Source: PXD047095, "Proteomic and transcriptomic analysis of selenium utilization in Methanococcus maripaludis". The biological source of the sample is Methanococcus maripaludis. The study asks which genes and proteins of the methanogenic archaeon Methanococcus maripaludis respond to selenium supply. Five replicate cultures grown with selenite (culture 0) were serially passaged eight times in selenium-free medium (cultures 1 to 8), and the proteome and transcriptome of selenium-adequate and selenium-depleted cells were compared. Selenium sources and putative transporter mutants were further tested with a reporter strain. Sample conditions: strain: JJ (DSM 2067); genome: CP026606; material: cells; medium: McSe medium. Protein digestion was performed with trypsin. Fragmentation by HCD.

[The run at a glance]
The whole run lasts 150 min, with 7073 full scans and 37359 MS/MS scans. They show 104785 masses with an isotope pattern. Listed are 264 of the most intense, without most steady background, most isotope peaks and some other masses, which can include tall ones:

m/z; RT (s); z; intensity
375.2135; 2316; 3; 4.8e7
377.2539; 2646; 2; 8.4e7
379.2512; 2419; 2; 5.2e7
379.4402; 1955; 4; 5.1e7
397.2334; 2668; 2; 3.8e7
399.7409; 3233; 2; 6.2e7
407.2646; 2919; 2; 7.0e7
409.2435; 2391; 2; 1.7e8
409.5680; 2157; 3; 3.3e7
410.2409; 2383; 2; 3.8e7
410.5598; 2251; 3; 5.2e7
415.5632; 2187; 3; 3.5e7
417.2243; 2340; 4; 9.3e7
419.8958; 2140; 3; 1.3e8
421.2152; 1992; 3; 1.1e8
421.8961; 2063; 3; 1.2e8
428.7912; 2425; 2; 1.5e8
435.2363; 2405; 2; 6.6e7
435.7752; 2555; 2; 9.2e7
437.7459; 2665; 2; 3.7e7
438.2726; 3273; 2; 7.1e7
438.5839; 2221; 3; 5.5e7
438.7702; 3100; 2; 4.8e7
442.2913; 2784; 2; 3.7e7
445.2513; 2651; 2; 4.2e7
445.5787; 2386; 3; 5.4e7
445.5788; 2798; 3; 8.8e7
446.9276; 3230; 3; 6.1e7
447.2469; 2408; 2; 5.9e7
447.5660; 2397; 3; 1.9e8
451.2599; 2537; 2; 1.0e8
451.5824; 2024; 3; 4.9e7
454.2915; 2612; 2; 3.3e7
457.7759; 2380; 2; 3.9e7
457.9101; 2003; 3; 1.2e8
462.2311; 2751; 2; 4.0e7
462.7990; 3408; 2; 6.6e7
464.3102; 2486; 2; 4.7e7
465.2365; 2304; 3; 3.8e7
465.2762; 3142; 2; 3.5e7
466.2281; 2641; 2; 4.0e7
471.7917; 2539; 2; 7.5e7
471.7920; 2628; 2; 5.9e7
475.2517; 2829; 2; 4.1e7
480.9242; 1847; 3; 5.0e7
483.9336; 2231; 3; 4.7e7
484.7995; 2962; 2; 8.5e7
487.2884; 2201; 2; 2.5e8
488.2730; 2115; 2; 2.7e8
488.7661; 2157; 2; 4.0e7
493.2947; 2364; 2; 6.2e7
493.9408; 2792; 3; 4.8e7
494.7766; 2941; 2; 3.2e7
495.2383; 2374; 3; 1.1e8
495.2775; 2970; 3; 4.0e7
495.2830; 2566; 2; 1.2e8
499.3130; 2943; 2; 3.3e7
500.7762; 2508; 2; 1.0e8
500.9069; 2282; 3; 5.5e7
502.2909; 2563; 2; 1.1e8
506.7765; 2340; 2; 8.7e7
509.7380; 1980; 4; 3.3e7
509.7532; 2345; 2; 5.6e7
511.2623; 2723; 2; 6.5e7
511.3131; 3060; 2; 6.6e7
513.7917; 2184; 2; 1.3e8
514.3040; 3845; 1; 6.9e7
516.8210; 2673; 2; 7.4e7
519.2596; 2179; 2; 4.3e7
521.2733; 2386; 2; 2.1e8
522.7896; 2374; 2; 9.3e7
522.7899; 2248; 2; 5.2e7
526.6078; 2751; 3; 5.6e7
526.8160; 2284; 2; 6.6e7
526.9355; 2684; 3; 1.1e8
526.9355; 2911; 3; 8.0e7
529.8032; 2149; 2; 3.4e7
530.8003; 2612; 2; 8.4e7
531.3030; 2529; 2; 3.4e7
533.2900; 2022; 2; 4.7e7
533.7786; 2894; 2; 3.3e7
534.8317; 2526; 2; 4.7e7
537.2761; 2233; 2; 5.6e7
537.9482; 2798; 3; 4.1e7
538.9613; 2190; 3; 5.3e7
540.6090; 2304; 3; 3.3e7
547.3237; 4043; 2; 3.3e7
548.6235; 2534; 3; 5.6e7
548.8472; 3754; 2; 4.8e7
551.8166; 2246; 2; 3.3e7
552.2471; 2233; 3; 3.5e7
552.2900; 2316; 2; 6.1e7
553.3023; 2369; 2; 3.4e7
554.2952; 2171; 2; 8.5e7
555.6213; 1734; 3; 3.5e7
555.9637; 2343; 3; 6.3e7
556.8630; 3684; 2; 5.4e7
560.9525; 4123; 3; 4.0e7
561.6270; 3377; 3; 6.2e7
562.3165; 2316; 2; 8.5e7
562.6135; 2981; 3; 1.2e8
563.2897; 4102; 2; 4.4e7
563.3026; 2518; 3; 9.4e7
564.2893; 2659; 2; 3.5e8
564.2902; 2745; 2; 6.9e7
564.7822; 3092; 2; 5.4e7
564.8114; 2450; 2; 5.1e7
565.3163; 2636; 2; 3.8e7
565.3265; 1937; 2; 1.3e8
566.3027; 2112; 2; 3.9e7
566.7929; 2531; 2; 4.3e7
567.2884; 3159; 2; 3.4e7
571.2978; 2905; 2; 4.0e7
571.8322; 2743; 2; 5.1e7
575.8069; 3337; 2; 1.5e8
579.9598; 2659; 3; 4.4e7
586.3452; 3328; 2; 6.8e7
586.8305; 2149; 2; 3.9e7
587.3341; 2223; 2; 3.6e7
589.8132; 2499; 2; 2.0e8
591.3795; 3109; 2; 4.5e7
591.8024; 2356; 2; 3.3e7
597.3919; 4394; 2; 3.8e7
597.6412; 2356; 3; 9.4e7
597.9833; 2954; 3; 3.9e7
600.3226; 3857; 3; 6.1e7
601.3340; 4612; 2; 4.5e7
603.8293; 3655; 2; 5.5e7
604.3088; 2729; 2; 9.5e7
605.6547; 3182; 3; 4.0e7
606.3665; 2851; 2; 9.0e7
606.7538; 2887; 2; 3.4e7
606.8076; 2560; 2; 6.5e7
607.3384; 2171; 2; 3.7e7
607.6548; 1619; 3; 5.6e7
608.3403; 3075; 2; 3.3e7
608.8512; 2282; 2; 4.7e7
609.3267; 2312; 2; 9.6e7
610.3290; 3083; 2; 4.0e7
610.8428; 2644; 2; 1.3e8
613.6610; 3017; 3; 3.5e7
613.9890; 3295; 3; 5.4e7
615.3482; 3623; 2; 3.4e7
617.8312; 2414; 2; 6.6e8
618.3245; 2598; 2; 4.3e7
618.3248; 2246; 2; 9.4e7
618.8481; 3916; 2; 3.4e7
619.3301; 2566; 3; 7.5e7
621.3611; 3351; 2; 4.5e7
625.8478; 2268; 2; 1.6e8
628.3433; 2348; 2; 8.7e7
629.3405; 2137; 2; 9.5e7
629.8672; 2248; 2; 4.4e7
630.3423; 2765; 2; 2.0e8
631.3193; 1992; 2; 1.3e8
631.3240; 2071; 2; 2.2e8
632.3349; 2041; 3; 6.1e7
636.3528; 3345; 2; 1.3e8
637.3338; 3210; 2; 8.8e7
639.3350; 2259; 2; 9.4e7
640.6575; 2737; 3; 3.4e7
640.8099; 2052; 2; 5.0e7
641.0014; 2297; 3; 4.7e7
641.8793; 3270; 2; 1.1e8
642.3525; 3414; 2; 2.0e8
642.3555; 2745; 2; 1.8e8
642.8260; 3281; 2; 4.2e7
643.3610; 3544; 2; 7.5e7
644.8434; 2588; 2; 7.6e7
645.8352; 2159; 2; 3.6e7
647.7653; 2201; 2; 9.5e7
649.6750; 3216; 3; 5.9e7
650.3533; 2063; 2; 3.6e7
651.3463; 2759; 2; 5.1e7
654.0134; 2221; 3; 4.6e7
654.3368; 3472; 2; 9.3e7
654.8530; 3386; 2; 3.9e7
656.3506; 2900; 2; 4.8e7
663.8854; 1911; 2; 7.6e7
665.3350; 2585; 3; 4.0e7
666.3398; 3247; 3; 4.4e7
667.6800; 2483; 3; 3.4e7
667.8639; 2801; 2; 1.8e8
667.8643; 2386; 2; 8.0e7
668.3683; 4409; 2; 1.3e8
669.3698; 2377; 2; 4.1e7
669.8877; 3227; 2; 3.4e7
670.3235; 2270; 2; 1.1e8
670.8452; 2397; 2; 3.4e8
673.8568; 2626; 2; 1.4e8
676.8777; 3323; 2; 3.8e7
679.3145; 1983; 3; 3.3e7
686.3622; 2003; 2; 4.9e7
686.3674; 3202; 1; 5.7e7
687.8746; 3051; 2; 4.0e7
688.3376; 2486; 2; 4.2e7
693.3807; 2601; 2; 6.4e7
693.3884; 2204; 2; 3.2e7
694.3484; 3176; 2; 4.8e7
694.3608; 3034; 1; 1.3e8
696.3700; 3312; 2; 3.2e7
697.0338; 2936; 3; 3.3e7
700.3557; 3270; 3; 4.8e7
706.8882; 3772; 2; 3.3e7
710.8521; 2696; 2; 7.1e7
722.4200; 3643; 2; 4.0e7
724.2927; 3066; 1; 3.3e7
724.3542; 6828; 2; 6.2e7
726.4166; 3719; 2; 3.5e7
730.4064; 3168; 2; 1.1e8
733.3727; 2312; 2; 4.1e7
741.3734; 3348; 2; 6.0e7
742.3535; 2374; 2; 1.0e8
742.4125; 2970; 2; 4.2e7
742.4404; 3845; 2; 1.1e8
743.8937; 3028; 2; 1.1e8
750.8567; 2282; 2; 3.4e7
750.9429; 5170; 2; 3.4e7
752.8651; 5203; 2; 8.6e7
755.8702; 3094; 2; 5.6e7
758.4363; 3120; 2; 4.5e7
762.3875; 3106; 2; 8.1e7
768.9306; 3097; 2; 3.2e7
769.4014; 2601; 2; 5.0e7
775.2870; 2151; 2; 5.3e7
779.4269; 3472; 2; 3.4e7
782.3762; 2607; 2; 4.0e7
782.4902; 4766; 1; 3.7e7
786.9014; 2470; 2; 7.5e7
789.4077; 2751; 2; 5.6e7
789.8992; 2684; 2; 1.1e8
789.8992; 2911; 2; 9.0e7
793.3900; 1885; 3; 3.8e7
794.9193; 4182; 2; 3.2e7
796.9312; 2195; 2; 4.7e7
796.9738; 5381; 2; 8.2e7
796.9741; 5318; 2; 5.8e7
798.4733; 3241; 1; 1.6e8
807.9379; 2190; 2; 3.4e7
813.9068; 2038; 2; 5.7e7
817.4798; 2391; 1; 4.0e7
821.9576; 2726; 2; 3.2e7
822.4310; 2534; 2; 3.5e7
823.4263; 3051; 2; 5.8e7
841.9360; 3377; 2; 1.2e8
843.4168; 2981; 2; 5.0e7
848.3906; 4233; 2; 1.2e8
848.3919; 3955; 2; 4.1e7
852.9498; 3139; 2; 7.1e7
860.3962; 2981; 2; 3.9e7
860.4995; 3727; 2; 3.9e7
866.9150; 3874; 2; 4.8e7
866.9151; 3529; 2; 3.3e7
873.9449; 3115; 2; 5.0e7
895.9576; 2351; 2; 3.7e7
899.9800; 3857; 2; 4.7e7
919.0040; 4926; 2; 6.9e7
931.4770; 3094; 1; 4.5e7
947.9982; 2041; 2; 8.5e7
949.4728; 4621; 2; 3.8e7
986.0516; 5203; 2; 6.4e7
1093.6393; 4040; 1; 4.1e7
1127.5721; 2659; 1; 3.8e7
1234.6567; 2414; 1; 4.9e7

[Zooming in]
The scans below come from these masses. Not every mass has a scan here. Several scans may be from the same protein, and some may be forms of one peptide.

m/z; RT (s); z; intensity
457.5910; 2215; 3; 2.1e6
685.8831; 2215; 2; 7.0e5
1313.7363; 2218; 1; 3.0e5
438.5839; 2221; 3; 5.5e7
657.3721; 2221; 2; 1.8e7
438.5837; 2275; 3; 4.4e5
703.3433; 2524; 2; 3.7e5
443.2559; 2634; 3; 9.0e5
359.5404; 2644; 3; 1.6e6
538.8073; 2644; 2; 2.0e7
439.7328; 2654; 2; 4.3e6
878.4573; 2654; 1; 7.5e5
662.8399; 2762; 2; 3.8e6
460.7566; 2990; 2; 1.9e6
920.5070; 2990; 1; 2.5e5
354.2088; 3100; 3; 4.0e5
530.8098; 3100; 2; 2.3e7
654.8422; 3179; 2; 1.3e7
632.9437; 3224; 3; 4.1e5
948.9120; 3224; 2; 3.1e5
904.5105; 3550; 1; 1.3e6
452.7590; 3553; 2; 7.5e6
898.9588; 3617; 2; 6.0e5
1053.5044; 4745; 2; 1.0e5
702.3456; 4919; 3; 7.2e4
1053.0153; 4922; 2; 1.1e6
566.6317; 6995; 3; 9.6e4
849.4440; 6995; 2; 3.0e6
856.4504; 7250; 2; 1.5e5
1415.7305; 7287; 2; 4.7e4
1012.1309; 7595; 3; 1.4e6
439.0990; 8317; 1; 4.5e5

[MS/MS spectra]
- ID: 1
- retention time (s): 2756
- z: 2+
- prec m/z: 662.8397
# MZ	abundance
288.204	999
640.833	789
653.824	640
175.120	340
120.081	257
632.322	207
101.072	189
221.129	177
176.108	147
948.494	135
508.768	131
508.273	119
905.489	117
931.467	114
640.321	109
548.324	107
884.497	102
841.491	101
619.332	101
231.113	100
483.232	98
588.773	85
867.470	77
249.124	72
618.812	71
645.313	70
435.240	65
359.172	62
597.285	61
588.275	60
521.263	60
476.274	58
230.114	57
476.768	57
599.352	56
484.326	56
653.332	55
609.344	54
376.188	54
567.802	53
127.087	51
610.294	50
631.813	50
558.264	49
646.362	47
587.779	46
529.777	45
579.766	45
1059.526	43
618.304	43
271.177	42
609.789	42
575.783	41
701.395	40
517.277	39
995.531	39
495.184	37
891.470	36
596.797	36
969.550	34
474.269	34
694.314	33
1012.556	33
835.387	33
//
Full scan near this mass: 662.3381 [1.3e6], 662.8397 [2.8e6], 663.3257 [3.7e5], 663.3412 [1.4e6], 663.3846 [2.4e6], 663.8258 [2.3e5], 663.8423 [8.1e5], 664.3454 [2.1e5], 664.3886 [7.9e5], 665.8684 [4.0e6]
Fragment assignments:
175.120	y1 +R
288.204	y2 +L
435.240	y3 +M(+15.99)
548.324	y4 +L
891.470	y7 +GK(+43.01)D
948.494	y8 +G
249.124	b2 +FT
575.783	b10++
271.177	y2-NH3
484.326	y4-CH4SO
599.352	y5-CH4SO
884.497	y8-CH4SO
931.467	y8-NH3
1012.556	y9-CH4SO
1059.526	y9-NH3
529.777	y9-H2O++
231.113	b2-H2O
359.172	b3-H2O
221.129	a2
230.114	internal-TQ
101.072	Q immonium
120.081	F immonium
Candidate sequences:
1. FTQGGK(+43.01)DLM(+15.99)LR (confidence 85%)

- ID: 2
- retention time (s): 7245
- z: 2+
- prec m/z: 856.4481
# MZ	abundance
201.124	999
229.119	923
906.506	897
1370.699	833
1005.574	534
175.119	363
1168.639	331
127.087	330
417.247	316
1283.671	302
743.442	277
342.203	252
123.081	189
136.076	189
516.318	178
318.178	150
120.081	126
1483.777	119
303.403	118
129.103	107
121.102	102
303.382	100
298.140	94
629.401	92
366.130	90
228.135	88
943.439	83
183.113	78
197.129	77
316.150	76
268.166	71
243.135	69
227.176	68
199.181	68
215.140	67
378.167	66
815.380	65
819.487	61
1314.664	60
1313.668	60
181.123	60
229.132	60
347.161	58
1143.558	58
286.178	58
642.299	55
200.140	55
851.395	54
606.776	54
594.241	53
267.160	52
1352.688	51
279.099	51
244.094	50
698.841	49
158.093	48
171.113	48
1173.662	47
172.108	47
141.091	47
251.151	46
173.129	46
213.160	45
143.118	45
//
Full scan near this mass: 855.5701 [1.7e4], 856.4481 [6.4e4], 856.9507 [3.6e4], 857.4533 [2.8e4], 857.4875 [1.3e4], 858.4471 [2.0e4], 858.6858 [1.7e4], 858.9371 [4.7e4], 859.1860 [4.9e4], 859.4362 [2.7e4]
Fragment assignments:
175.119	y1 +R
318.178	y2 +E(+14.02)
417.247	y3 +V
516.318	y4 +V
629.401	y5 +L
743.442	y6 +N
906.506	y7 +Y
1005.574	y8 +V
1168.639	y9 +Y
1283.671	y10 +D
1370.699	y11 +S
1483.777	y12 +L
229.119	b2 +DL
342.203	b3 +L
158.093	y1-NH3
1352.688	y11-H2O
201.124	a2
199.181	internal-LL-CO
200.140	internal-NL-CO
213.160	internal-LV
215.140	internal-VE(+14.02)-CO
227.176	internal-LL
228.135	internal-NL
243.135	internal-VE(+14.02)
279.099	internal-DY
298.140	internal-LSD-H2O
316.150	internal-LSD
366.130	internal-SDY
378.167	internal-DYV
136.076	Y immonium
Candidate sequences:
1. DLLSDYVYNLVVE(+14.02)R (confidence 90%)

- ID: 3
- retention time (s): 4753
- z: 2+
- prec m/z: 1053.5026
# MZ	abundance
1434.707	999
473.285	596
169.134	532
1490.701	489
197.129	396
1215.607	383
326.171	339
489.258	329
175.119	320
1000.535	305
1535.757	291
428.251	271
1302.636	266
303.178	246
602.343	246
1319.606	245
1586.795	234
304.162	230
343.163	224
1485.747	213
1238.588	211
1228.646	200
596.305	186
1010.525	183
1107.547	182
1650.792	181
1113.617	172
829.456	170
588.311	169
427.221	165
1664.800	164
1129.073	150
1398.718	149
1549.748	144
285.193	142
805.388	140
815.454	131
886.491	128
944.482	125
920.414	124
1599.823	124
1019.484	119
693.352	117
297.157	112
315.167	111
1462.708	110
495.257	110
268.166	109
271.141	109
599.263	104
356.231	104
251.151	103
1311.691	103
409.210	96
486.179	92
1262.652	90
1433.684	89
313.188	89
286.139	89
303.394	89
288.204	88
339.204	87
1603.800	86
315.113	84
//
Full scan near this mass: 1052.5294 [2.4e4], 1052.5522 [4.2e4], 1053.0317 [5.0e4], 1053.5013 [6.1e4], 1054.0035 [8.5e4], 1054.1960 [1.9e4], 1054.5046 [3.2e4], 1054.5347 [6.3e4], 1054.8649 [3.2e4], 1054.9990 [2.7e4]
Fragment assignments:
175.119	y1 +R
288.204	y2 +I
473.285	y4 +NA
588.311	y5 +N(+0.98)
829.456	y7 +LQ
944.482	y8 +D
1107.547	y9 +Y
1238.588	y10 +M
1434.707	y12 +PV
1535.757	y13 +T
1664.800	y14 +E
326.171	internal-PVE
427.221	internal-PVET
Candidate sequences:
1. GGMPVETPVMYDLQN(+0.98)NAIR (confidence 98%)

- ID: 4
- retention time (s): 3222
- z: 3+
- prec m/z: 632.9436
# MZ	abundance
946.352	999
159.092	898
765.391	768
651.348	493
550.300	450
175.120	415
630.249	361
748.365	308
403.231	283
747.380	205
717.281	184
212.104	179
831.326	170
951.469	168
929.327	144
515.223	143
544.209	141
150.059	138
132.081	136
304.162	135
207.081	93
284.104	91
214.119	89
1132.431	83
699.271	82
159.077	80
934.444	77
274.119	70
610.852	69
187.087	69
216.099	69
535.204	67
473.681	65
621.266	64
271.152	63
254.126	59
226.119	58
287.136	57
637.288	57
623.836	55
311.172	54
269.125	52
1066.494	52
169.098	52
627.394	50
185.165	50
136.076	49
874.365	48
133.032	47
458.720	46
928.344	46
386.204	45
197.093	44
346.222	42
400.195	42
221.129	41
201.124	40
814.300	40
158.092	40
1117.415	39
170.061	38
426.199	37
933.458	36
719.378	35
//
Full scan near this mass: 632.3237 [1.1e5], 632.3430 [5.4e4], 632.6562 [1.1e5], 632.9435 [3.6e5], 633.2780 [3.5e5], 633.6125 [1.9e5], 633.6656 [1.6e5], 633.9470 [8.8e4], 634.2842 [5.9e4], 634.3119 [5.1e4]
Fragment assignments:
175.120	y1 +R
304.162	y2 +E
403.231	y3 +V
550.300	y4 +F
651.348	y5 +T
765.391	y6 +N
951.469	y7 +W
1066.494	y8 +D
271.152	b2 +NR
400.195	b3 +E
515.223	b4 +D
630.249	b5 +D
717.281	b6 +S
831.326	b7 +N
946.352	b8 +D
473.681	b8++
1132.431	b9 +W
158.092	y1-NH3
287.136	y2-NH3
386.204	y3-NH3
747.380	y6-H2O
748.365	y6-NH3
933.458	y7-H2O
934.444	y7-NH3
254.126	b2-NH3
699.271	b6-H2O
814.300	b7-NH3
928.344	b8-H2O
929.327	b8-NH3
216.099	internal-NT
159.092	W immonium
Candidate sequences:
1. NREDDSNDWNTFVER (confidence 99%)

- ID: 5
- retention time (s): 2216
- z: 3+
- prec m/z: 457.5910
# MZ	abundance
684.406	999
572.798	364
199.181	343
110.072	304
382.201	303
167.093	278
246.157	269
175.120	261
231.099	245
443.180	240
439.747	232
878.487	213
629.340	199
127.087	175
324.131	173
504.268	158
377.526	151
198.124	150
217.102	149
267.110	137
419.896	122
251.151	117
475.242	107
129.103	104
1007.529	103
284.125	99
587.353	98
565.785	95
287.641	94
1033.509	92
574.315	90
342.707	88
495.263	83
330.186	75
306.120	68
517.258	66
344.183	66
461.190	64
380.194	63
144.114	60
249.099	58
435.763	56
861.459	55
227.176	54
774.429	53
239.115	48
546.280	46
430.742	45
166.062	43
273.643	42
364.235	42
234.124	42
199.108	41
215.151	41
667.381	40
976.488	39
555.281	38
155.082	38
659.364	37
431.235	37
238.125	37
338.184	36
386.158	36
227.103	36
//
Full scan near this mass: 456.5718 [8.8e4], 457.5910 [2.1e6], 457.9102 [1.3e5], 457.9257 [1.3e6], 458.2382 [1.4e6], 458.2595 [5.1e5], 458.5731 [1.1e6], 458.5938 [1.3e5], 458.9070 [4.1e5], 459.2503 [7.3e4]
Fragment assignments:
175.120	y1 +R
587.353	y5
684.406	y6 +P
342.707	y6++
878.487	y7 +H(+57.02)
439.747	y7++
1007.529	y8 +E
504.268	y8++
572.798	y9++ +H
382.201	y9+++
629.340	y10++ +L
419.896	y10+++
227.176	b2 +IL
364.235	b3 +H
344.183	b5++ +EH(+57.02)
667.381	y6-NH3
861.459	y7-NH3
430.742	y7-H2O++
431.235	y7-NH3++
495.263	y8-H2O++
199.181	a2
199.108	internal-PE-CO
227.103	internal-PE
239.115	internal-HE-CO
249.099	internal-HE-H2O
251.151	internal-LH
267.110	internal-HE
284.125	internal-PEG
306.120	internal-EH(+57.02)-H2O
324.131	internal-EH(+57.02)
380.194	internal-LHE
443.180	internal-HEH(+57.02)-H2O
461.190	internal-HEH(+57.02)
110.072	H immonium
Candidate sequences:
1. ILHEH(+57.02)PEGLIR (confidence 90%)

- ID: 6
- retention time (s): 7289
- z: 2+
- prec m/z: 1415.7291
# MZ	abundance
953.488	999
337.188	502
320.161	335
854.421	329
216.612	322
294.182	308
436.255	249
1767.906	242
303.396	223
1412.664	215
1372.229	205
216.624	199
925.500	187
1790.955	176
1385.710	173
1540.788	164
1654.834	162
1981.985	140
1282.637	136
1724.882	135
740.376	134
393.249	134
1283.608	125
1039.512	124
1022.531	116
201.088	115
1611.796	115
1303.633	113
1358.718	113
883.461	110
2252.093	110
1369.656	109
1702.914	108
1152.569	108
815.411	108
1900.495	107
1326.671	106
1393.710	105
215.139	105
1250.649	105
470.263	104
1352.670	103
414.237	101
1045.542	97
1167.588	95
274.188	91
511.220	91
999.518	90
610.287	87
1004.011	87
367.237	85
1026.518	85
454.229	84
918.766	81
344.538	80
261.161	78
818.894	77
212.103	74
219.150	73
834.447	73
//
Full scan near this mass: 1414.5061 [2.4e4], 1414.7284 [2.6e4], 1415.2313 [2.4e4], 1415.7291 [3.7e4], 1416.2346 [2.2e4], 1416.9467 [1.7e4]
Fragment assignments: -
Candidate sequences: not identified

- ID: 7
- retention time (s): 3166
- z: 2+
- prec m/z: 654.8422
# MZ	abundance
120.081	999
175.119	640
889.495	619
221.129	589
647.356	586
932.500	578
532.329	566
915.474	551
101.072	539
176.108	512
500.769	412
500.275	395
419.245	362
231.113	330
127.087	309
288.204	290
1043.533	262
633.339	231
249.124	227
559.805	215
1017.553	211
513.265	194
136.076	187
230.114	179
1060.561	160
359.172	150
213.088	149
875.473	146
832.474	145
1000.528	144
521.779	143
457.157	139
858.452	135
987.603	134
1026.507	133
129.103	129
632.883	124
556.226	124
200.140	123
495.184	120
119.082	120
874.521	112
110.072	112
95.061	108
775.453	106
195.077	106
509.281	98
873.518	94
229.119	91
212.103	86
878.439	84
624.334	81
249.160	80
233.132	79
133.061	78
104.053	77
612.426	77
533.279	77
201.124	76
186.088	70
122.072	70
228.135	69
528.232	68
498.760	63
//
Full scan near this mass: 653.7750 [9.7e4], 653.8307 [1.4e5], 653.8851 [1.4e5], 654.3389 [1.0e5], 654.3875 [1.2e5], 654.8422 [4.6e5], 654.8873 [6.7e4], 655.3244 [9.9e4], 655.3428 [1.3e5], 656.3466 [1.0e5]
Fragment assignments: -
Candidate sequences: not identified

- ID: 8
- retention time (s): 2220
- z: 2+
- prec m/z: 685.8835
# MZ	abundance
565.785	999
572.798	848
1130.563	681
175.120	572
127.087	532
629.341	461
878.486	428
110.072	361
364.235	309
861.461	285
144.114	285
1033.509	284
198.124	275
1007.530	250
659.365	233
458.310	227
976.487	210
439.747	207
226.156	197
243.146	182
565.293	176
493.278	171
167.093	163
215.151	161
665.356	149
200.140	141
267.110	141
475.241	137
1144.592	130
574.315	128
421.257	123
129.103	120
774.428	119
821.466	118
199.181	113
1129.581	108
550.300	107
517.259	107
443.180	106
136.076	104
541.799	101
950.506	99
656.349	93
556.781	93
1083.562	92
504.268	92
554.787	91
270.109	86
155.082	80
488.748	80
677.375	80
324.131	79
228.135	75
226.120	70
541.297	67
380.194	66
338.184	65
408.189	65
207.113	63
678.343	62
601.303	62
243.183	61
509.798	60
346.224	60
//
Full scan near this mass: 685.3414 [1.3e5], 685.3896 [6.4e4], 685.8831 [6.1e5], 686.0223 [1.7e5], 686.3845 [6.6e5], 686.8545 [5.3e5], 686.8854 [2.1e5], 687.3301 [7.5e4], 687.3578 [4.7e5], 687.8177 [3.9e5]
The same neutral mass as scan 5, at another charge and at about the same time. Shared peaks include that scan's b3, y1, y7, y7++, y8, y8++, y9++ and y10++.
Fragment assignments:
175.120	y1 +R
458.310	y4 +GLI
878.486	y7 +H(+57.02)PE
439.747	y7++
1007.530	y8 +E
504.268	y8++
1144.592	y9 +H
572.798	y9++
629.341	y10++ +L
364.235	b3 +ILH
493.278	b4 +E
1083.562	b9
861.461	y7-NH3
346.224	b3-H2O
199.181	a2
677.375	precursor-NH3++
380.194	internal-LHE
110.072	H immonium
Candidate sequences:
1. ILHEH(+57.02)PEGLIR (confidence 55%)
2. ILHEHPE(+57.02)GLIR (confidence 20%)
The site of the modification is ambiguous.

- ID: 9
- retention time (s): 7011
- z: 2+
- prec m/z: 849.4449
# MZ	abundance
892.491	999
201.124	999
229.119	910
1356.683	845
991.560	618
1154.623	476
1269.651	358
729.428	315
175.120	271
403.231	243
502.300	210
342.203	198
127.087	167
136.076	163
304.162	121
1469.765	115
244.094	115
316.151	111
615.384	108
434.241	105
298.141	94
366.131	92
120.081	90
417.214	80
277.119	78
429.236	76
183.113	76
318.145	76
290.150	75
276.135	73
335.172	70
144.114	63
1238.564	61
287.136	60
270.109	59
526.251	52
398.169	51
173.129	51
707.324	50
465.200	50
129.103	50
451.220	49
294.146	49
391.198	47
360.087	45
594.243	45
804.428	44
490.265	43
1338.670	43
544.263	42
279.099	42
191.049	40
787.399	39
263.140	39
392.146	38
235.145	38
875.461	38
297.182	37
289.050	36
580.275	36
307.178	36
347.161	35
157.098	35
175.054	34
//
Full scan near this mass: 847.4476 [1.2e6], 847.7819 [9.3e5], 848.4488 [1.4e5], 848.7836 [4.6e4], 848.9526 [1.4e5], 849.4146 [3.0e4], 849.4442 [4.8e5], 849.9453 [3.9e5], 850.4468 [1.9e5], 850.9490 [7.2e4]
Relative to scan 2, this peptide measures about 14.01 Da lighter. Recurring here: that scan's b2, b3 and y1. Shifted by that mass: that scan's y3 to 403.231, y4 to 502.300, y5 to 615.384, y6 to 729.428, y7 to 892.491.
Fragment assignments:
175.120	y1 +R
304.162	y2 +E
403.231	y3 +V
502.300	y4 +V
615.384	y5 +L
729.428	y6 +N
892.491	y7 +Y
991.560	y8 +V
1154.623	y9 +Y
1269.651	y10 +D
1356.683	y11 +S
1469.765	y12 +L
229.119	b2 +DL
342.203	b3 +L
429.236	b4 +S
544.263	b5 +D
707.324	b6 +Y
287.136	y2-NH3
875.461	y7-NH3
1338.670	y11-H2O
526.251	b5-H2O
201.124	a2
235.145	internal-YV-CO
263.140	internal-YV
279.099	internal-DY
298.141	internal-LSD-H2O
316.151	internal-LSD
366.131	internal-SDY
391.198	internal-YNL
465.200	internal-SDYV
490.265	internal-VYNL
136.076	Y immonium
Candidate sequences:
1. DLLSDYVYNLVVER (confidence 99%)

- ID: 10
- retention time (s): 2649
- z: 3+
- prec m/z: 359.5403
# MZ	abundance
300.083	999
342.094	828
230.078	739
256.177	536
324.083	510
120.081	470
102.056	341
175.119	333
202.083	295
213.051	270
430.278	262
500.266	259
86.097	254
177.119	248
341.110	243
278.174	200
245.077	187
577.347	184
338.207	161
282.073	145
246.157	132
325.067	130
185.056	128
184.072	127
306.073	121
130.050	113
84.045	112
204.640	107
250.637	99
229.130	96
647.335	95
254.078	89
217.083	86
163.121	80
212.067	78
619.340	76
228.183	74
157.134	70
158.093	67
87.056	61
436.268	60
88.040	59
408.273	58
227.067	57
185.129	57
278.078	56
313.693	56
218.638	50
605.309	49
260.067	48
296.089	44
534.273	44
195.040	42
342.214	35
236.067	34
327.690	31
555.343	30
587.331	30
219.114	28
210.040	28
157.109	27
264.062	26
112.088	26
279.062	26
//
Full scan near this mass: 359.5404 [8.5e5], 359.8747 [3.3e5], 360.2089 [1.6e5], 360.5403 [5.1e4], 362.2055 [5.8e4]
Fragment assignments:
175.119	y1 +R
246.157	y2 +A
430.278	y4 +AI
577.347	y5 +F
256.177	b2 +RV
177.119	b3++ +P
500.266	b4 +M(+15.99)
250.637	b4++
647.335	b5 +F
157.109	y1-H2O
158.093	y1-NH3
229.130	y2-NH3
342.214	y3-NH3
436.268	b4-CH4SO
228.183	a2
619.340	a5
338.207	precursor-CH4SO+++
86.097	L/I immonium
112.088	R-NH3 immonium
120.081	F immonium
Candidate sequences:
1. RVPM(+15.99)FAIAR (confidence 99%)

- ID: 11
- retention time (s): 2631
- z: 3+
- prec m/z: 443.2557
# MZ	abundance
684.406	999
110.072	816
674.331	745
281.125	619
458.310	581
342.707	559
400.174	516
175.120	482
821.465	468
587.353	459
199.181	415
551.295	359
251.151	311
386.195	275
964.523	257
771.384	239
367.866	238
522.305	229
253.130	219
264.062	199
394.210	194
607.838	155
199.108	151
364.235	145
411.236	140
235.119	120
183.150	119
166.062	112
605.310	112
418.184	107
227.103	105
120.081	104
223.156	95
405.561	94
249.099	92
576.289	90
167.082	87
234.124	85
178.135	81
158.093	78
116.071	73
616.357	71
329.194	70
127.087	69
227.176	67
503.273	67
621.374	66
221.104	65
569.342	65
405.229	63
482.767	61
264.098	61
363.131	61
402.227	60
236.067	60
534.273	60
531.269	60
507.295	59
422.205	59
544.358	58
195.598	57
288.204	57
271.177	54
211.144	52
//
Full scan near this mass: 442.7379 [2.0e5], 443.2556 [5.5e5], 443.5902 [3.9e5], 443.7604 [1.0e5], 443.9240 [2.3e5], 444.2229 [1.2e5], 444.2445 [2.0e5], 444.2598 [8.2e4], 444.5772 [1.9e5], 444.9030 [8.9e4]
Against scan 5, the neutral mass is about 43.01 Da lighter. Shared peaks include that scan's b2, b3, y1, y5, y6 and y6++. Moved by the same mass, divided by the ion's charge: scan 5's y8 to 964.523, y8++ to 482.767, y9++ to 551.295, y9+++ to 367.866, y10++ to 607.838.
Fragment assignments:
175.120	y1 +R
288.204	y2 +I
458.310	y4 +GL
587.353	y5 +E
684.406	y6 +P
342.707	y6++
821.465	y7 +H
411.236	y7++
964.523	y8 +E(+14.02)
482.767	y8++
551.295	y9++ +H
367.866	y9+++
607.838	y10++ +L
405.561	y10+++
227.176	b2 +IL
364.235	b3 +H
507.295	b4 +E(+14.02)
158.093	y1-NH3
271.177	y2-NH3
569.342	y5-H2O
402.227	y7-H2O++
199.181	a2
199.108	internal-PE-CO
223.156	internal-LH-CO
227.103	internal-PE
235.119	internal-HP
251.151	internal-LH
253.130	internal-HE(+14.02)-CO
281.125	internal-HE(+14.02)
394.210	internal-LHE(+14.02)
400.174	internal-HE(+14.02)H-H2O
418.184	internal-HE(+14.02)H
531.269	internal-LHE(+14.02)H
110.072	H immonium
Candidate sequences:
1. ILHE(+14.02)HPEGLIR (confidence 90%)

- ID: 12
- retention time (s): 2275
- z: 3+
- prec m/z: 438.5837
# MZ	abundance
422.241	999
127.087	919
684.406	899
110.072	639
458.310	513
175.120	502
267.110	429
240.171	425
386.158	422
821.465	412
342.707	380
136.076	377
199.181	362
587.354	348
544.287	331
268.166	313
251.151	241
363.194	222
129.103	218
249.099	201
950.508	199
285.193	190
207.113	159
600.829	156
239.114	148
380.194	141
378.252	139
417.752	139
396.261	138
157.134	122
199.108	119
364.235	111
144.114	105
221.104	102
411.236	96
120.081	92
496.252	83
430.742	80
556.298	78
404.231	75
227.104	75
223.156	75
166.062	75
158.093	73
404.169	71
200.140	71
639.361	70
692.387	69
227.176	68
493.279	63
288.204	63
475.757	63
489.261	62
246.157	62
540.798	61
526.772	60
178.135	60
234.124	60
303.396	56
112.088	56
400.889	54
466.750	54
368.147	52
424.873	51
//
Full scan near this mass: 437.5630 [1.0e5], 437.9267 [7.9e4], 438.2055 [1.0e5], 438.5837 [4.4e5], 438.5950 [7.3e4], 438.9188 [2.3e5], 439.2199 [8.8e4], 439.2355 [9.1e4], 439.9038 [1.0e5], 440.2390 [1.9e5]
Against scan 5, the neutral mass is about 57.02 Da lighter. The peaks in common include that scan's b2, b3, y1, y5, y6 and y6++. Moved by the same mass, divided by the ion's charge: scan 5's y7 to 821.465, y7++ to 411.236, y8 to 950.508, y8++ to 475.757, y9++ to 544.287.
Fragment assignments:
175.120	y1 +R
288.204	y2 +I
458.310	y4 +GL
587.354	y5 +E
684.406	y6 +P
342.707	y6++
821.465	y7 +H
411.236	y7++
950.508	y8 +E
475.757	y8++
544.287	y9++ +H
363.194	y9+++
600.829	y10++ +L
400.889	y10+++
227.176	b2 +IL
364.235	b3 +H
493.279	b4 +E
158.093	y1-NH3
466.750	y8-H2O++
199.181	a2
199.108	internal-PE-CO
223.156	internal-LH-CO
227.104	internal-PE
239.114	internal-HE-CO
249.099	internal-HE-H2O
251.151	internal-LH
267.110	internal-HE
380.194	internal-LHE
386.158	internal-HEH-H2O
404.169	internal-HEH
110.072	H immonium
112.088	R-NH3 immonium
Candidate sequences:
1. ILHEHPEGLIR (confidence 99%)

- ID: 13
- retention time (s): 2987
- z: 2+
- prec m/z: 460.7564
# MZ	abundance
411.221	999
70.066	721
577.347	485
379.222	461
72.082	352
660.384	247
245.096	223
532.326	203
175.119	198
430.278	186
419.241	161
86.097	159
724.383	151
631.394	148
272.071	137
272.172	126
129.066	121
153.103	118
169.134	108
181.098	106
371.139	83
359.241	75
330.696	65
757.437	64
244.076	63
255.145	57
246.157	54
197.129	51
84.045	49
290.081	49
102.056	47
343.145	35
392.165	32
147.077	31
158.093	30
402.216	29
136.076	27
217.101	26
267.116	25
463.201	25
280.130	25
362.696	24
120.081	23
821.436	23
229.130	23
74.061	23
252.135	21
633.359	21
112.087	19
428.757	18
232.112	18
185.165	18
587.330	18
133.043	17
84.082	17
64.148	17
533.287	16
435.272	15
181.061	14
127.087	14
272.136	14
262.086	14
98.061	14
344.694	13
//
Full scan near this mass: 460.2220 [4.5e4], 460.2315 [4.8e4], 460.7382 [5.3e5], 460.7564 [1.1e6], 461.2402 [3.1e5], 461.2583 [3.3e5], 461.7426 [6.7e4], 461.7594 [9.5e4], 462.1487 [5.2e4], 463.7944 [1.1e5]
Against scan 10, this peptide measures about 156.10 Da lighter. The peaks in common include scan 10's y1, y2, y4 and y5.
Fragment assignments:
175.119	y1 +R
246.157	y2 +A
359.241	y3 +I
430.278	y4 +A
577.347	y5 +F
724.383	y6 +M(+15.99)
362.696	y6++
821.436	y7 +P
411.221	y7++
197.129	b2 +VP
158.093	y1-NH3
229.130	y2-NH3
660.384	y6-CH4SO
330.696	y6-CH4SO++
757.437	y7-CH4SO
379.222	y7-CH4SO++
169.134	a2
428.757	precursor-CH4SO++
217.101	internal-PM(+15.99)-CO
245.096	internal-PM(+15.99)
392.165	internal-PM(+15.99)F
463.201	internal-PM(+15.99)FA
70.066	P immonium
72.082	V immonium
86.097	L/I immonium
112.087	R-NH3 immonium
120.081	F immonium
Candidate sequences:
1. VPM(+15.99)FAIAR (confidence 99%)

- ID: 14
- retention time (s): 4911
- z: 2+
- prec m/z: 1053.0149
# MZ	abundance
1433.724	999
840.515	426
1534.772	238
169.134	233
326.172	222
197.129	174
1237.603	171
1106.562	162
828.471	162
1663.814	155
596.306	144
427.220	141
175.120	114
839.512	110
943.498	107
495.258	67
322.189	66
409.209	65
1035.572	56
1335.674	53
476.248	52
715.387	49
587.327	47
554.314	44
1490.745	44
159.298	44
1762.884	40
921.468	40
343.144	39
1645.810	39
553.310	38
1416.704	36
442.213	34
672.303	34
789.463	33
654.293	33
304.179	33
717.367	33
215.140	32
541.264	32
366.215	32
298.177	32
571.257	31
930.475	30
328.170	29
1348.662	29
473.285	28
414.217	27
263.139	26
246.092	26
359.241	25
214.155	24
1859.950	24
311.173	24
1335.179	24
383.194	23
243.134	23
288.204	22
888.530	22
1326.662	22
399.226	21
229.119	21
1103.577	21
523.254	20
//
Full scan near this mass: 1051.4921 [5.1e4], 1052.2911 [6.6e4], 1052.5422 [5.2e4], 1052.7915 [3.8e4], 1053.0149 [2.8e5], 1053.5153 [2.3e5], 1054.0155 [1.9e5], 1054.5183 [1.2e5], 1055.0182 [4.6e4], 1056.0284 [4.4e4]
Against scan 3, this peptide measures about 0.98 Da lighter. The peaks in common include scan 3's y1, y2 and y4. Shifted by that mass: scan 3's y5 to 587.327, y7 to 828.471, y8 to 943.498, y9 to 1106.562, y10 to 1237.603.
Fragment assignments:
175.120	y1 +R
288.204	y2 +I
359.241	y3 +A
473.285	y4 +N
587.327	y5 +N
715.387	y6 +Q
828.471	y7 +L
943.498	y8 +D
1106.562	y9 +Y
1237.603	y10 +M
1433.724	y12 +PV
717.367	y12++
1534.772	y13 +T
1663.814	y14 +E
1762.884	y15 +V
1859.950	y16 +P
930.475	y16++
246.092	b3 +GGM
343.144	b4 +P
442.213	b5 +V
571.257	b6 +E
672.303	b7 +T
1416.704	y12-NH3
1645.810	y14-H2O
921.468	y16-H2O++
654.293	b7-H2O
414.217	a5
169.134	internal-PV-CO
197.129	internal-PV
229.119	internal-VE
298.177	internal-TPV
326.172	internal-PVE
328.170	internal-MPV
427.220	internal-PVET
Candidate sequences:
1. GGMPVETPVMYDLQNNAIR (confidence 99%)

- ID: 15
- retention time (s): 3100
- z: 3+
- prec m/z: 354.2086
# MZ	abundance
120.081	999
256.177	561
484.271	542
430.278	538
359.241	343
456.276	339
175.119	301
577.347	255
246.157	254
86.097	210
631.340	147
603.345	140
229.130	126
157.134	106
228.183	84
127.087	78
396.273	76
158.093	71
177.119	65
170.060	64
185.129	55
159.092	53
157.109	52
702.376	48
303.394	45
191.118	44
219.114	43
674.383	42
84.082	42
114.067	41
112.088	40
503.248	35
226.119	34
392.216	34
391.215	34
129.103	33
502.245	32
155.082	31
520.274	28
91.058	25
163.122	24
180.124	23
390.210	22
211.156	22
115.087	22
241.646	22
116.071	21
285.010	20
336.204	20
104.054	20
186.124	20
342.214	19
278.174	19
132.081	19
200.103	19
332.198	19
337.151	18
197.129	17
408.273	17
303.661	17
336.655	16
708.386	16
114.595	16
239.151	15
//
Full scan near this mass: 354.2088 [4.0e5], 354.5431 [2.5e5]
Against scan 10, the neutral mass is about 16.00 Da lighter. The peaks in common include scan 10's b2, b3++, y1, y2, y4 and y5. Shifted by that mass: scan 10's b4 to 484.271, b5 to 631.340.
Fragment assignments:
175.119	y1 +R
246.157	y2 +A
359.241	y3 +I
180.124	y3++
430.278	y4 +A
577.347	y5 +F
708.386	y6 +M
256.177	b2 +RV
177.119	b3++ +P
484.271	b4 +M
631.340	b5 +F
702.376	b6 +A
157.109	y1-H2O
158.093	y1-NH3
229.130	y2-NH3
342.214	y3-NH3
239.151	b2-NH3
336.204	b3-NH3
228.183	a2
456.276	a4
603.345	a5
674.383	a6
157.134	internal-AI-CO
185.129	internal-AI
191.118	internal-FA-CO
197.129	internal-VP
219.114	internal-FA
332.198	internal-FAI
86.097	L/I immonium
104.054	M immonium
112.088	R-NH3 immonium
120.081	F immonium
Candidate sequences:
1. RVPMFAIAR (confidence 99%)

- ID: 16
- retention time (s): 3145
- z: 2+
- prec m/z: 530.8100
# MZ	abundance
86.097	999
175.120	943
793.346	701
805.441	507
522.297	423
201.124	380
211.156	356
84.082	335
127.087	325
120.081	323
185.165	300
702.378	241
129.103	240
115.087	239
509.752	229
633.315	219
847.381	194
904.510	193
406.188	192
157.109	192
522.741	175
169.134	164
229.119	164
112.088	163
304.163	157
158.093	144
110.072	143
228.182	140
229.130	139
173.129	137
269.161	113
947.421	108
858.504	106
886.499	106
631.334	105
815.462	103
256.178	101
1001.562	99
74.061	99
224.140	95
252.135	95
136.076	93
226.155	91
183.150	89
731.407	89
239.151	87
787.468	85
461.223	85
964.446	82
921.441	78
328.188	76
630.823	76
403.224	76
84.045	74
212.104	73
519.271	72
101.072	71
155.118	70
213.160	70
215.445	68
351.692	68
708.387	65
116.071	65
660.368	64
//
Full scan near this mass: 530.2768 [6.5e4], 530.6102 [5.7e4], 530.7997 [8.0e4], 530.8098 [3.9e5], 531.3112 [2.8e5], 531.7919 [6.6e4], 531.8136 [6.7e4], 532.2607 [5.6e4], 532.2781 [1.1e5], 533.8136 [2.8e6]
Same neutral mass as scan 15, in a different charge state. The peaks in common include scan 15's b2, b5, b6, y1 and y6.
Fragment assignments:
175.120	y1 +R
708.387	y6
805.441	y7 +P
403.224	y7++
904.510	y8 +V
256.178	b2 +RV
631.334	b5 +PMF
702.378	b6 +A
351.692	b6++
815.462	b7 +I
886.499	b8 +A
157.109	y1-H2O
158.093	y1-NH3
229.130	y2-NH3
239.151	b2-NH3
228.182	a2
787.468	a7
858.504	a8
522.297	precursor-NH3++
86.097	L/I immonium
112.088	R-NH3 immonium
120.081	F immonium
Candidate sequences:
1. RVPMFAIAR (confidence 99%)

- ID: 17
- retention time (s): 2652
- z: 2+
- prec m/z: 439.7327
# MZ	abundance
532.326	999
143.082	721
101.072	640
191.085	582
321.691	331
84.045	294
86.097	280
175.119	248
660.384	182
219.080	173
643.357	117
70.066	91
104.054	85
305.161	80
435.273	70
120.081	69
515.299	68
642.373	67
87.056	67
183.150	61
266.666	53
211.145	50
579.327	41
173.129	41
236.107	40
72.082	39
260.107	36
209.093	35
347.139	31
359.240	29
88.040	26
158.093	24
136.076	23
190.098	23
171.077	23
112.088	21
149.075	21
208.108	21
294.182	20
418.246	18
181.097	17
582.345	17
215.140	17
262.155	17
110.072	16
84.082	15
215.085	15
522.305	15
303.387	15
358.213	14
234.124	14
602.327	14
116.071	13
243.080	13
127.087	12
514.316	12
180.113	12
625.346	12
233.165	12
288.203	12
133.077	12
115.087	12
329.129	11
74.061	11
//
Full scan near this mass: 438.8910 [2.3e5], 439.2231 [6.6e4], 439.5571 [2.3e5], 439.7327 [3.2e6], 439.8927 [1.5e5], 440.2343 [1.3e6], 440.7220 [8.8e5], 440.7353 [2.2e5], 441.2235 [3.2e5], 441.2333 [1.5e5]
Fragment assignments:
175.119	y1 +R
435.273	y3 +IF
532.326	y4 +P
266.666	y4++
660.384	y5 +Q
219.080	b2 +SM
347.139	b3 +Q
158.093	y1-NH3
305.161	y2-NH3
418.246	y3-NH3
514.316	y4-H2O
515.299	y4-NH3
643.357	y5-NH3
329.129	b3-H2O
191.085	a2
183.150	internal-PI-CO
211.145	internal-PI
260.107	internal-MQ
358.213	internal-PIF
70.066	P immonium
84.045	Q-NH3 immonium
86.097	L/I immonium
101.072	Q immonium
104.054	M immonium
112.088	R-NH3 immonium
120.081	F immonium
Candidate sequences:
1. SMQPIFR (confidence 95%)

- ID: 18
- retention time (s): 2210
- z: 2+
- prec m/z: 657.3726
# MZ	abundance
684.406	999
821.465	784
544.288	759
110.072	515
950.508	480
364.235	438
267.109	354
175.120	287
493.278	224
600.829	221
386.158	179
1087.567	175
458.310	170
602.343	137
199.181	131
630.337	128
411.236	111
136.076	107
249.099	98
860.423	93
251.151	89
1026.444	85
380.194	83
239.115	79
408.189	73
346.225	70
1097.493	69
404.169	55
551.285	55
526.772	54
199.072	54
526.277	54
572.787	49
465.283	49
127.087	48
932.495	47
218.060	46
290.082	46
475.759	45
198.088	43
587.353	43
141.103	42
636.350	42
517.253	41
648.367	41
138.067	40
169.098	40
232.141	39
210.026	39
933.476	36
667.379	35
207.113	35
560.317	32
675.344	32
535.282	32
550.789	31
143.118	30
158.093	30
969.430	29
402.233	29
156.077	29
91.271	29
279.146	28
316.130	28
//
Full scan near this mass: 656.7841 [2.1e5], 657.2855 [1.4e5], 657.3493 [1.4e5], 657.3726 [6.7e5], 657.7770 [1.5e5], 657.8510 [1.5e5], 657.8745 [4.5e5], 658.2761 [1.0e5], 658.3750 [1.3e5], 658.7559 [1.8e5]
Same neutral mass as scan 12, at another charge. Shared peaks include scan 12's y5, y6, y7, y7++, y8, y8++, y9++ and y10++.
Fragment assignments:
175.120	y1 +R
458.310	y4 +GLI
587.353	y5 +E
684.406	y6 +P
821.465	y7 +H
411.236	y7++
950.508	y8 +E
475.759	y8++
1087.567	y9 +H
544.288	y9++
600.829	y10++ +L
364.235	b3 +ILH
493.278	b4 +E
630.337	b5 +H
158.093	y1-NH3
667.379	y6-NH3
402.233	y7-H2O++
932.495	y8-H2O
933.476	y8-NH3
535.282	y9-H2O++
346.225	b3-H2O
199.181	a2
465.283	a4
602.343	a5
648.367	precursor-H2O++
239.115	internal-HE-CO
249.099	internal-HE-H2O
251.151	internal-LH
267.109	internal-HE
380.194	internal-LHE
386.158	internal-HEH-H2O
404.169	internal-HEH
517.253	internal-LHEH
110.072	H immonium
Candidate sequences:
1. ILHEHPEGLIR (confidence 99%)

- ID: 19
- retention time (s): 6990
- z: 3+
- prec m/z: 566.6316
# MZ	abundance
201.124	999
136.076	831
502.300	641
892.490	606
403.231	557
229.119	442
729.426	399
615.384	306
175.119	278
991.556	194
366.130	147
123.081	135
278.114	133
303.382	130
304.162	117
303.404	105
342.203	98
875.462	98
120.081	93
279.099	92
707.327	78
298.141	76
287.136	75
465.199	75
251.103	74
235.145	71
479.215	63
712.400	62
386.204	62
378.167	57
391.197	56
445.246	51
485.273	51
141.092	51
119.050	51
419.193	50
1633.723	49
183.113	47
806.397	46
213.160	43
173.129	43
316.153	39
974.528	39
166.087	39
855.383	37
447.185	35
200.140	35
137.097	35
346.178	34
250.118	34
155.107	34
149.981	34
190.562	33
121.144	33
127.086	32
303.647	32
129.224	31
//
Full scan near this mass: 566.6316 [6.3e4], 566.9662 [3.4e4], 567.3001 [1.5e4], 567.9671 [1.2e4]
Same neutral mass as scan 9, at another charge and at about the same time. The peaks in common include scan 9's y1, y2, y3, y4, y5, y6, y7 and y8.
Fragment assignments:
175.119	y1 +R
304.162	y2 +E
403.231	y3 +V
502.300	y4 +V
615.384	y5 +L
729.426	y6 +N
892.490	y7 +Y
991.556	y8 +V
229.119	b2 +DL
342.203	b3 +L
707.327	b6 +SDY
806.397	b7 +V
287.136	y2-NH3
386.204	y3-NH3
485.273	y4-NH3
712.400	y6-NH3
875.462	y7-NH3
974.528	y8-NH3
201.124	a2
213.160	internal-LV
250.118	internal-YN-CO
251.103	internal-DY-CO
278.114	internal-YN
279.099	internal-DY
298.141	internal-LSD-H2O
316.153	internal-LSD
366.130	internal-SDY
378.167	internal-DYV
391.197	internal-YNL
465.199	internal-SDYV
479.215	internal-LSDY
136.076	Y immonium
Candidate sequences:
1. DLLSDYVYNLVVER (confidence 99%)

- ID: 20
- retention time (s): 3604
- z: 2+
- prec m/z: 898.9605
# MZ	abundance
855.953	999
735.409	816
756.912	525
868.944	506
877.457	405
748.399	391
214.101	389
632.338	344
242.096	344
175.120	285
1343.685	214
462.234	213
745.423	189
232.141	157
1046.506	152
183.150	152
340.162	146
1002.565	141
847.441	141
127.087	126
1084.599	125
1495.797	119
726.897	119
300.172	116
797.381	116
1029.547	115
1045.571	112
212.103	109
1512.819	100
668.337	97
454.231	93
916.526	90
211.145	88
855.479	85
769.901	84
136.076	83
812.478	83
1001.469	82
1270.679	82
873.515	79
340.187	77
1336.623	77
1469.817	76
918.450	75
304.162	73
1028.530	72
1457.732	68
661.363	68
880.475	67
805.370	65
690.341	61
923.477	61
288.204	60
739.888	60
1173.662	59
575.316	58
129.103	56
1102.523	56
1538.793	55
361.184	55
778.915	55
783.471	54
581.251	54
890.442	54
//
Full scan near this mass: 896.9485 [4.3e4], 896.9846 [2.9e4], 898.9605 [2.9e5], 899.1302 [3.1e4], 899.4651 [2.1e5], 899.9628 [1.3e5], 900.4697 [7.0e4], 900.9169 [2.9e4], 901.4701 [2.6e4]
Fragment assignments:
175.120	y1 +R
304.162	y2 +E
462.234	y4 +SA
690.341	y6 +VE
805.370	y7 +D
918.450	y8 +I
1046.506	y9 +Q
1343.685	y12 +PTV
1457.732	y13 +N
211.145	b2 +PI
340.187	b3 +E
454.231	b4 +N
183.150	a2
890.442	precursor-NH3++
Candidate sequences:
1. PIENPTVQIDVESAER (confidence 99%)

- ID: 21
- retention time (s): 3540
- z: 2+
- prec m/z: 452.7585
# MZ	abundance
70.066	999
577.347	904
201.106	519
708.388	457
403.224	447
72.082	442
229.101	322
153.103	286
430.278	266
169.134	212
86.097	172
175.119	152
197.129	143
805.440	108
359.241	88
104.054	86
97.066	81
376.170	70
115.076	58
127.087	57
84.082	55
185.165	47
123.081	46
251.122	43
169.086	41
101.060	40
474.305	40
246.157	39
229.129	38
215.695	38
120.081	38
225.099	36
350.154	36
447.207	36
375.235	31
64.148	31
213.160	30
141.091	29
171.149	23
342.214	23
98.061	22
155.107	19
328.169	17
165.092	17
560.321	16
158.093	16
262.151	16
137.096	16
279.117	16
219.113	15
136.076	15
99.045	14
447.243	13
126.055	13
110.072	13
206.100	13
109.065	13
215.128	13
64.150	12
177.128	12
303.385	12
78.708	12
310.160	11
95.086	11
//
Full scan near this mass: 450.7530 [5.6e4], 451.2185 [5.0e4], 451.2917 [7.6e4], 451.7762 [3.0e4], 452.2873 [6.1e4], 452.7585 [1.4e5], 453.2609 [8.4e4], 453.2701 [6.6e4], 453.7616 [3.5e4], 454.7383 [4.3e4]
Against scan 13, the neutral mass is about 16.00 Da lighter. Recurring here: that scan's b2, y1, y2, y3, y4 and y5. Moved by the same mass, divided by the ion's charge: scan 13's y6 to 708.388, y7 to 805.440, y7++ to 403.224.
Fragment assignments:
175.119	y1 +R
246.157	y2 +A
359.241	y3 +I
430.278	y4 +A
577.347	y5 +F
708.388	y6 +M
805.440	y7 +P
403.224	y7++
197.129	b2 +VP
328.169	b3 +M
158.093	y1-NH3
229.129	y2-NH3
342.214	y3-NH3
560.321	y5-NH3
310.160	b3-H2O
169.134	a2
201.106	internal-PM-CO
219.113	internal-FA
229.101	internal-PM
251.122	internal-MF-CO
279.117	internal-MF
350.154	internal-MFA
376.170	internal-PMF
447.207	internal-PMFA
70.066	P immonium
72.082	V immonium
86.097	L/I immonium
104.054	M immonium
120.081	F immonium
Candidate sequences:
1. VPMFAIAR (confidence 99%)

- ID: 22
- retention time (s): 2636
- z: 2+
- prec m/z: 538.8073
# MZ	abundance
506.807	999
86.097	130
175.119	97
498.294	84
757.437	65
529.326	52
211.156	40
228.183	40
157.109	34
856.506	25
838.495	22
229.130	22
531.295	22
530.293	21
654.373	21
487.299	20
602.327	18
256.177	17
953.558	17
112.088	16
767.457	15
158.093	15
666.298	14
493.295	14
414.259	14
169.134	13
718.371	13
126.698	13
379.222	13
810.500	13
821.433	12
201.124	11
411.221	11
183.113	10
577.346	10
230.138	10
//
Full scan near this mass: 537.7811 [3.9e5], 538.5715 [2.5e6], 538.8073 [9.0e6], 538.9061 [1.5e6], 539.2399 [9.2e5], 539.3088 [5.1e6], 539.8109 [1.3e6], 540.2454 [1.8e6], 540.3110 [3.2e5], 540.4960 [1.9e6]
Same neutral mass as scan 10, at another charge and at about the same time. The peaks in common include that scan's b2, y1 and y5.
Fragment assignments:
175.119	y1 +R
577.346	y5
821.433	y7 +PM(+15.99)
411.221	y7++
256.177	b2 +RV
718.371	b6
157.109	y1-H2O
158.093	y1-NH3
229.130	y2-NH3
757.437	y7-CH4SO
379.222	y7-CH4SO++
856.506	y8-CH4SO
654.373	b6-CH4SO
767.457	b7-CH4SO
838.495	b8-CH4SO
228.183	a2
506.807	precursor-CH4SO++
530.293	precursor-NH3++
86.097	L/I immonium
112.088	R-NH3 immonium
Candidate sequences:
1. RVPM(+15.99)FAIAR (confidence 99%)

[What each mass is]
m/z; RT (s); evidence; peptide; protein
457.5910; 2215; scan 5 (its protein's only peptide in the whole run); ILHEH(+57.02)PEGLIR; DNA-binding transcriptional LysR family regulator (A0A7J9P391) (rests on one peptide)
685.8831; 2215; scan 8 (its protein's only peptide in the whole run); ILHEH(+57.02)PEGLIR (uncertain); DNA-binding transcriptional LysR family regulator (A0A7J9P391), if the peptide is right (rests on one peptide)
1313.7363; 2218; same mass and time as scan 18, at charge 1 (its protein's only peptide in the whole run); ILHEHPEGLIR; DNA-binding transcriptional LysR family regulator (A0A7J9P391) (rests on one peptide)
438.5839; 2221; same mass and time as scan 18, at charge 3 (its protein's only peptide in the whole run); ILHEHPEGLIR; DNA-binding transcriptional LysR family regulator (A0A7J9P391) (rests on one peptide)
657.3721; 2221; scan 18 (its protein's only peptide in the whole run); ILHEHPEGLIR; DNA-binding transcriptional LysR family regulator (A0A7J9P391) (rests on one peptide)
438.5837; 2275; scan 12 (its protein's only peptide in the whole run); ILHEHPEGLIR; DNA-binding transcriptional LysR family regulator (A0A7J9P391) (rests on one peptide)
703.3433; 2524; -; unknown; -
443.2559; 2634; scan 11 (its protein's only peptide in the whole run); ILHE(+14.02)HPEGLIR; DNA-binding transcriptional LysR family regulator (A0A7J9P391) (rests on one peptide)
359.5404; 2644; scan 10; RVPM(+15.99)FAIAR; rpl39e
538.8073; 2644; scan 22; RVPM(+15.99)FAIAR; rpl39e
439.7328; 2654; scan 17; SMQPIFR; thrS
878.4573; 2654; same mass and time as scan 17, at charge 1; SMQPIFR; thrS
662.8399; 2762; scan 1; FTQGGK(+43.01)DLM(+15.99)LR; thrS
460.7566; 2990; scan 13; VPM(+15.99)FAIAR; rpl39e
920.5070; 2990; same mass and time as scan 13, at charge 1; VPM(+15.99)FAIAR; rpl39e
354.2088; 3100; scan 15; RVPMFAIAR; rpl39e
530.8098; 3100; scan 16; RVPMFAIAR; rpl39e
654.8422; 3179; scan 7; unknown; -
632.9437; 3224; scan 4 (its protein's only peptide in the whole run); NREDDSNDWNTFVER; MMP1282 (or a close relative) (rests on one peptide)
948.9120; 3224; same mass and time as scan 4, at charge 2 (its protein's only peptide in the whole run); NREDDSNDWNTFVER; MMP1282 (or a close relative) (rests on one peptide)
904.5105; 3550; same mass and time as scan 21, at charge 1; VPMFAIAR; rpl39e
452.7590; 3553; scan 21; VPMFAIAR; rpl39e
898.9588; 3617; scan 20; PIENPTVQIDVESAER; thrS
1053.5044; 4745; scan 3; GGMPVETPVMYDLQN(+0.98)NAIR; thrS
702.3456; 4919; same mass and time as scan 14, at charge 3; GGMPVETPVMYDLQNNAIR; thrS
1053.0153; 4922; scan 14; GGMPVETPVMYDLQNNAIR; thrS
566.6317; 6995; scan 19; DLLSDYVYNLVVER; thrS
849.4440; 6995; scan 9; DLLSDYVYNLVVER; thrS
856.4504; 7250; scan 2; DLLSDYVYNLVVE(+14.02)R; thrS
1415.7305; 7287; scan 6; unknown; -
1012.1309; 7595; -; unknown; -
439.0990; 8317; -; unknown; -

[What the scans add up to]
- Scans 1, 2, 3, 9, 14, 17, 19 and 20: 5 peptides of Threonine--tRNA ligase (thrS, Q6M057). These scans cover residues 232-264, 277-287, 434-449 and 616-622 of its 622 residues.
- Scans 10, 13, 15, 16, 21 and 22: 2 peptides of Large ribosomal subunit protein eL39 (rpl39e, Q6M0V9). These scans cover residues 22-30 of its 51 residues.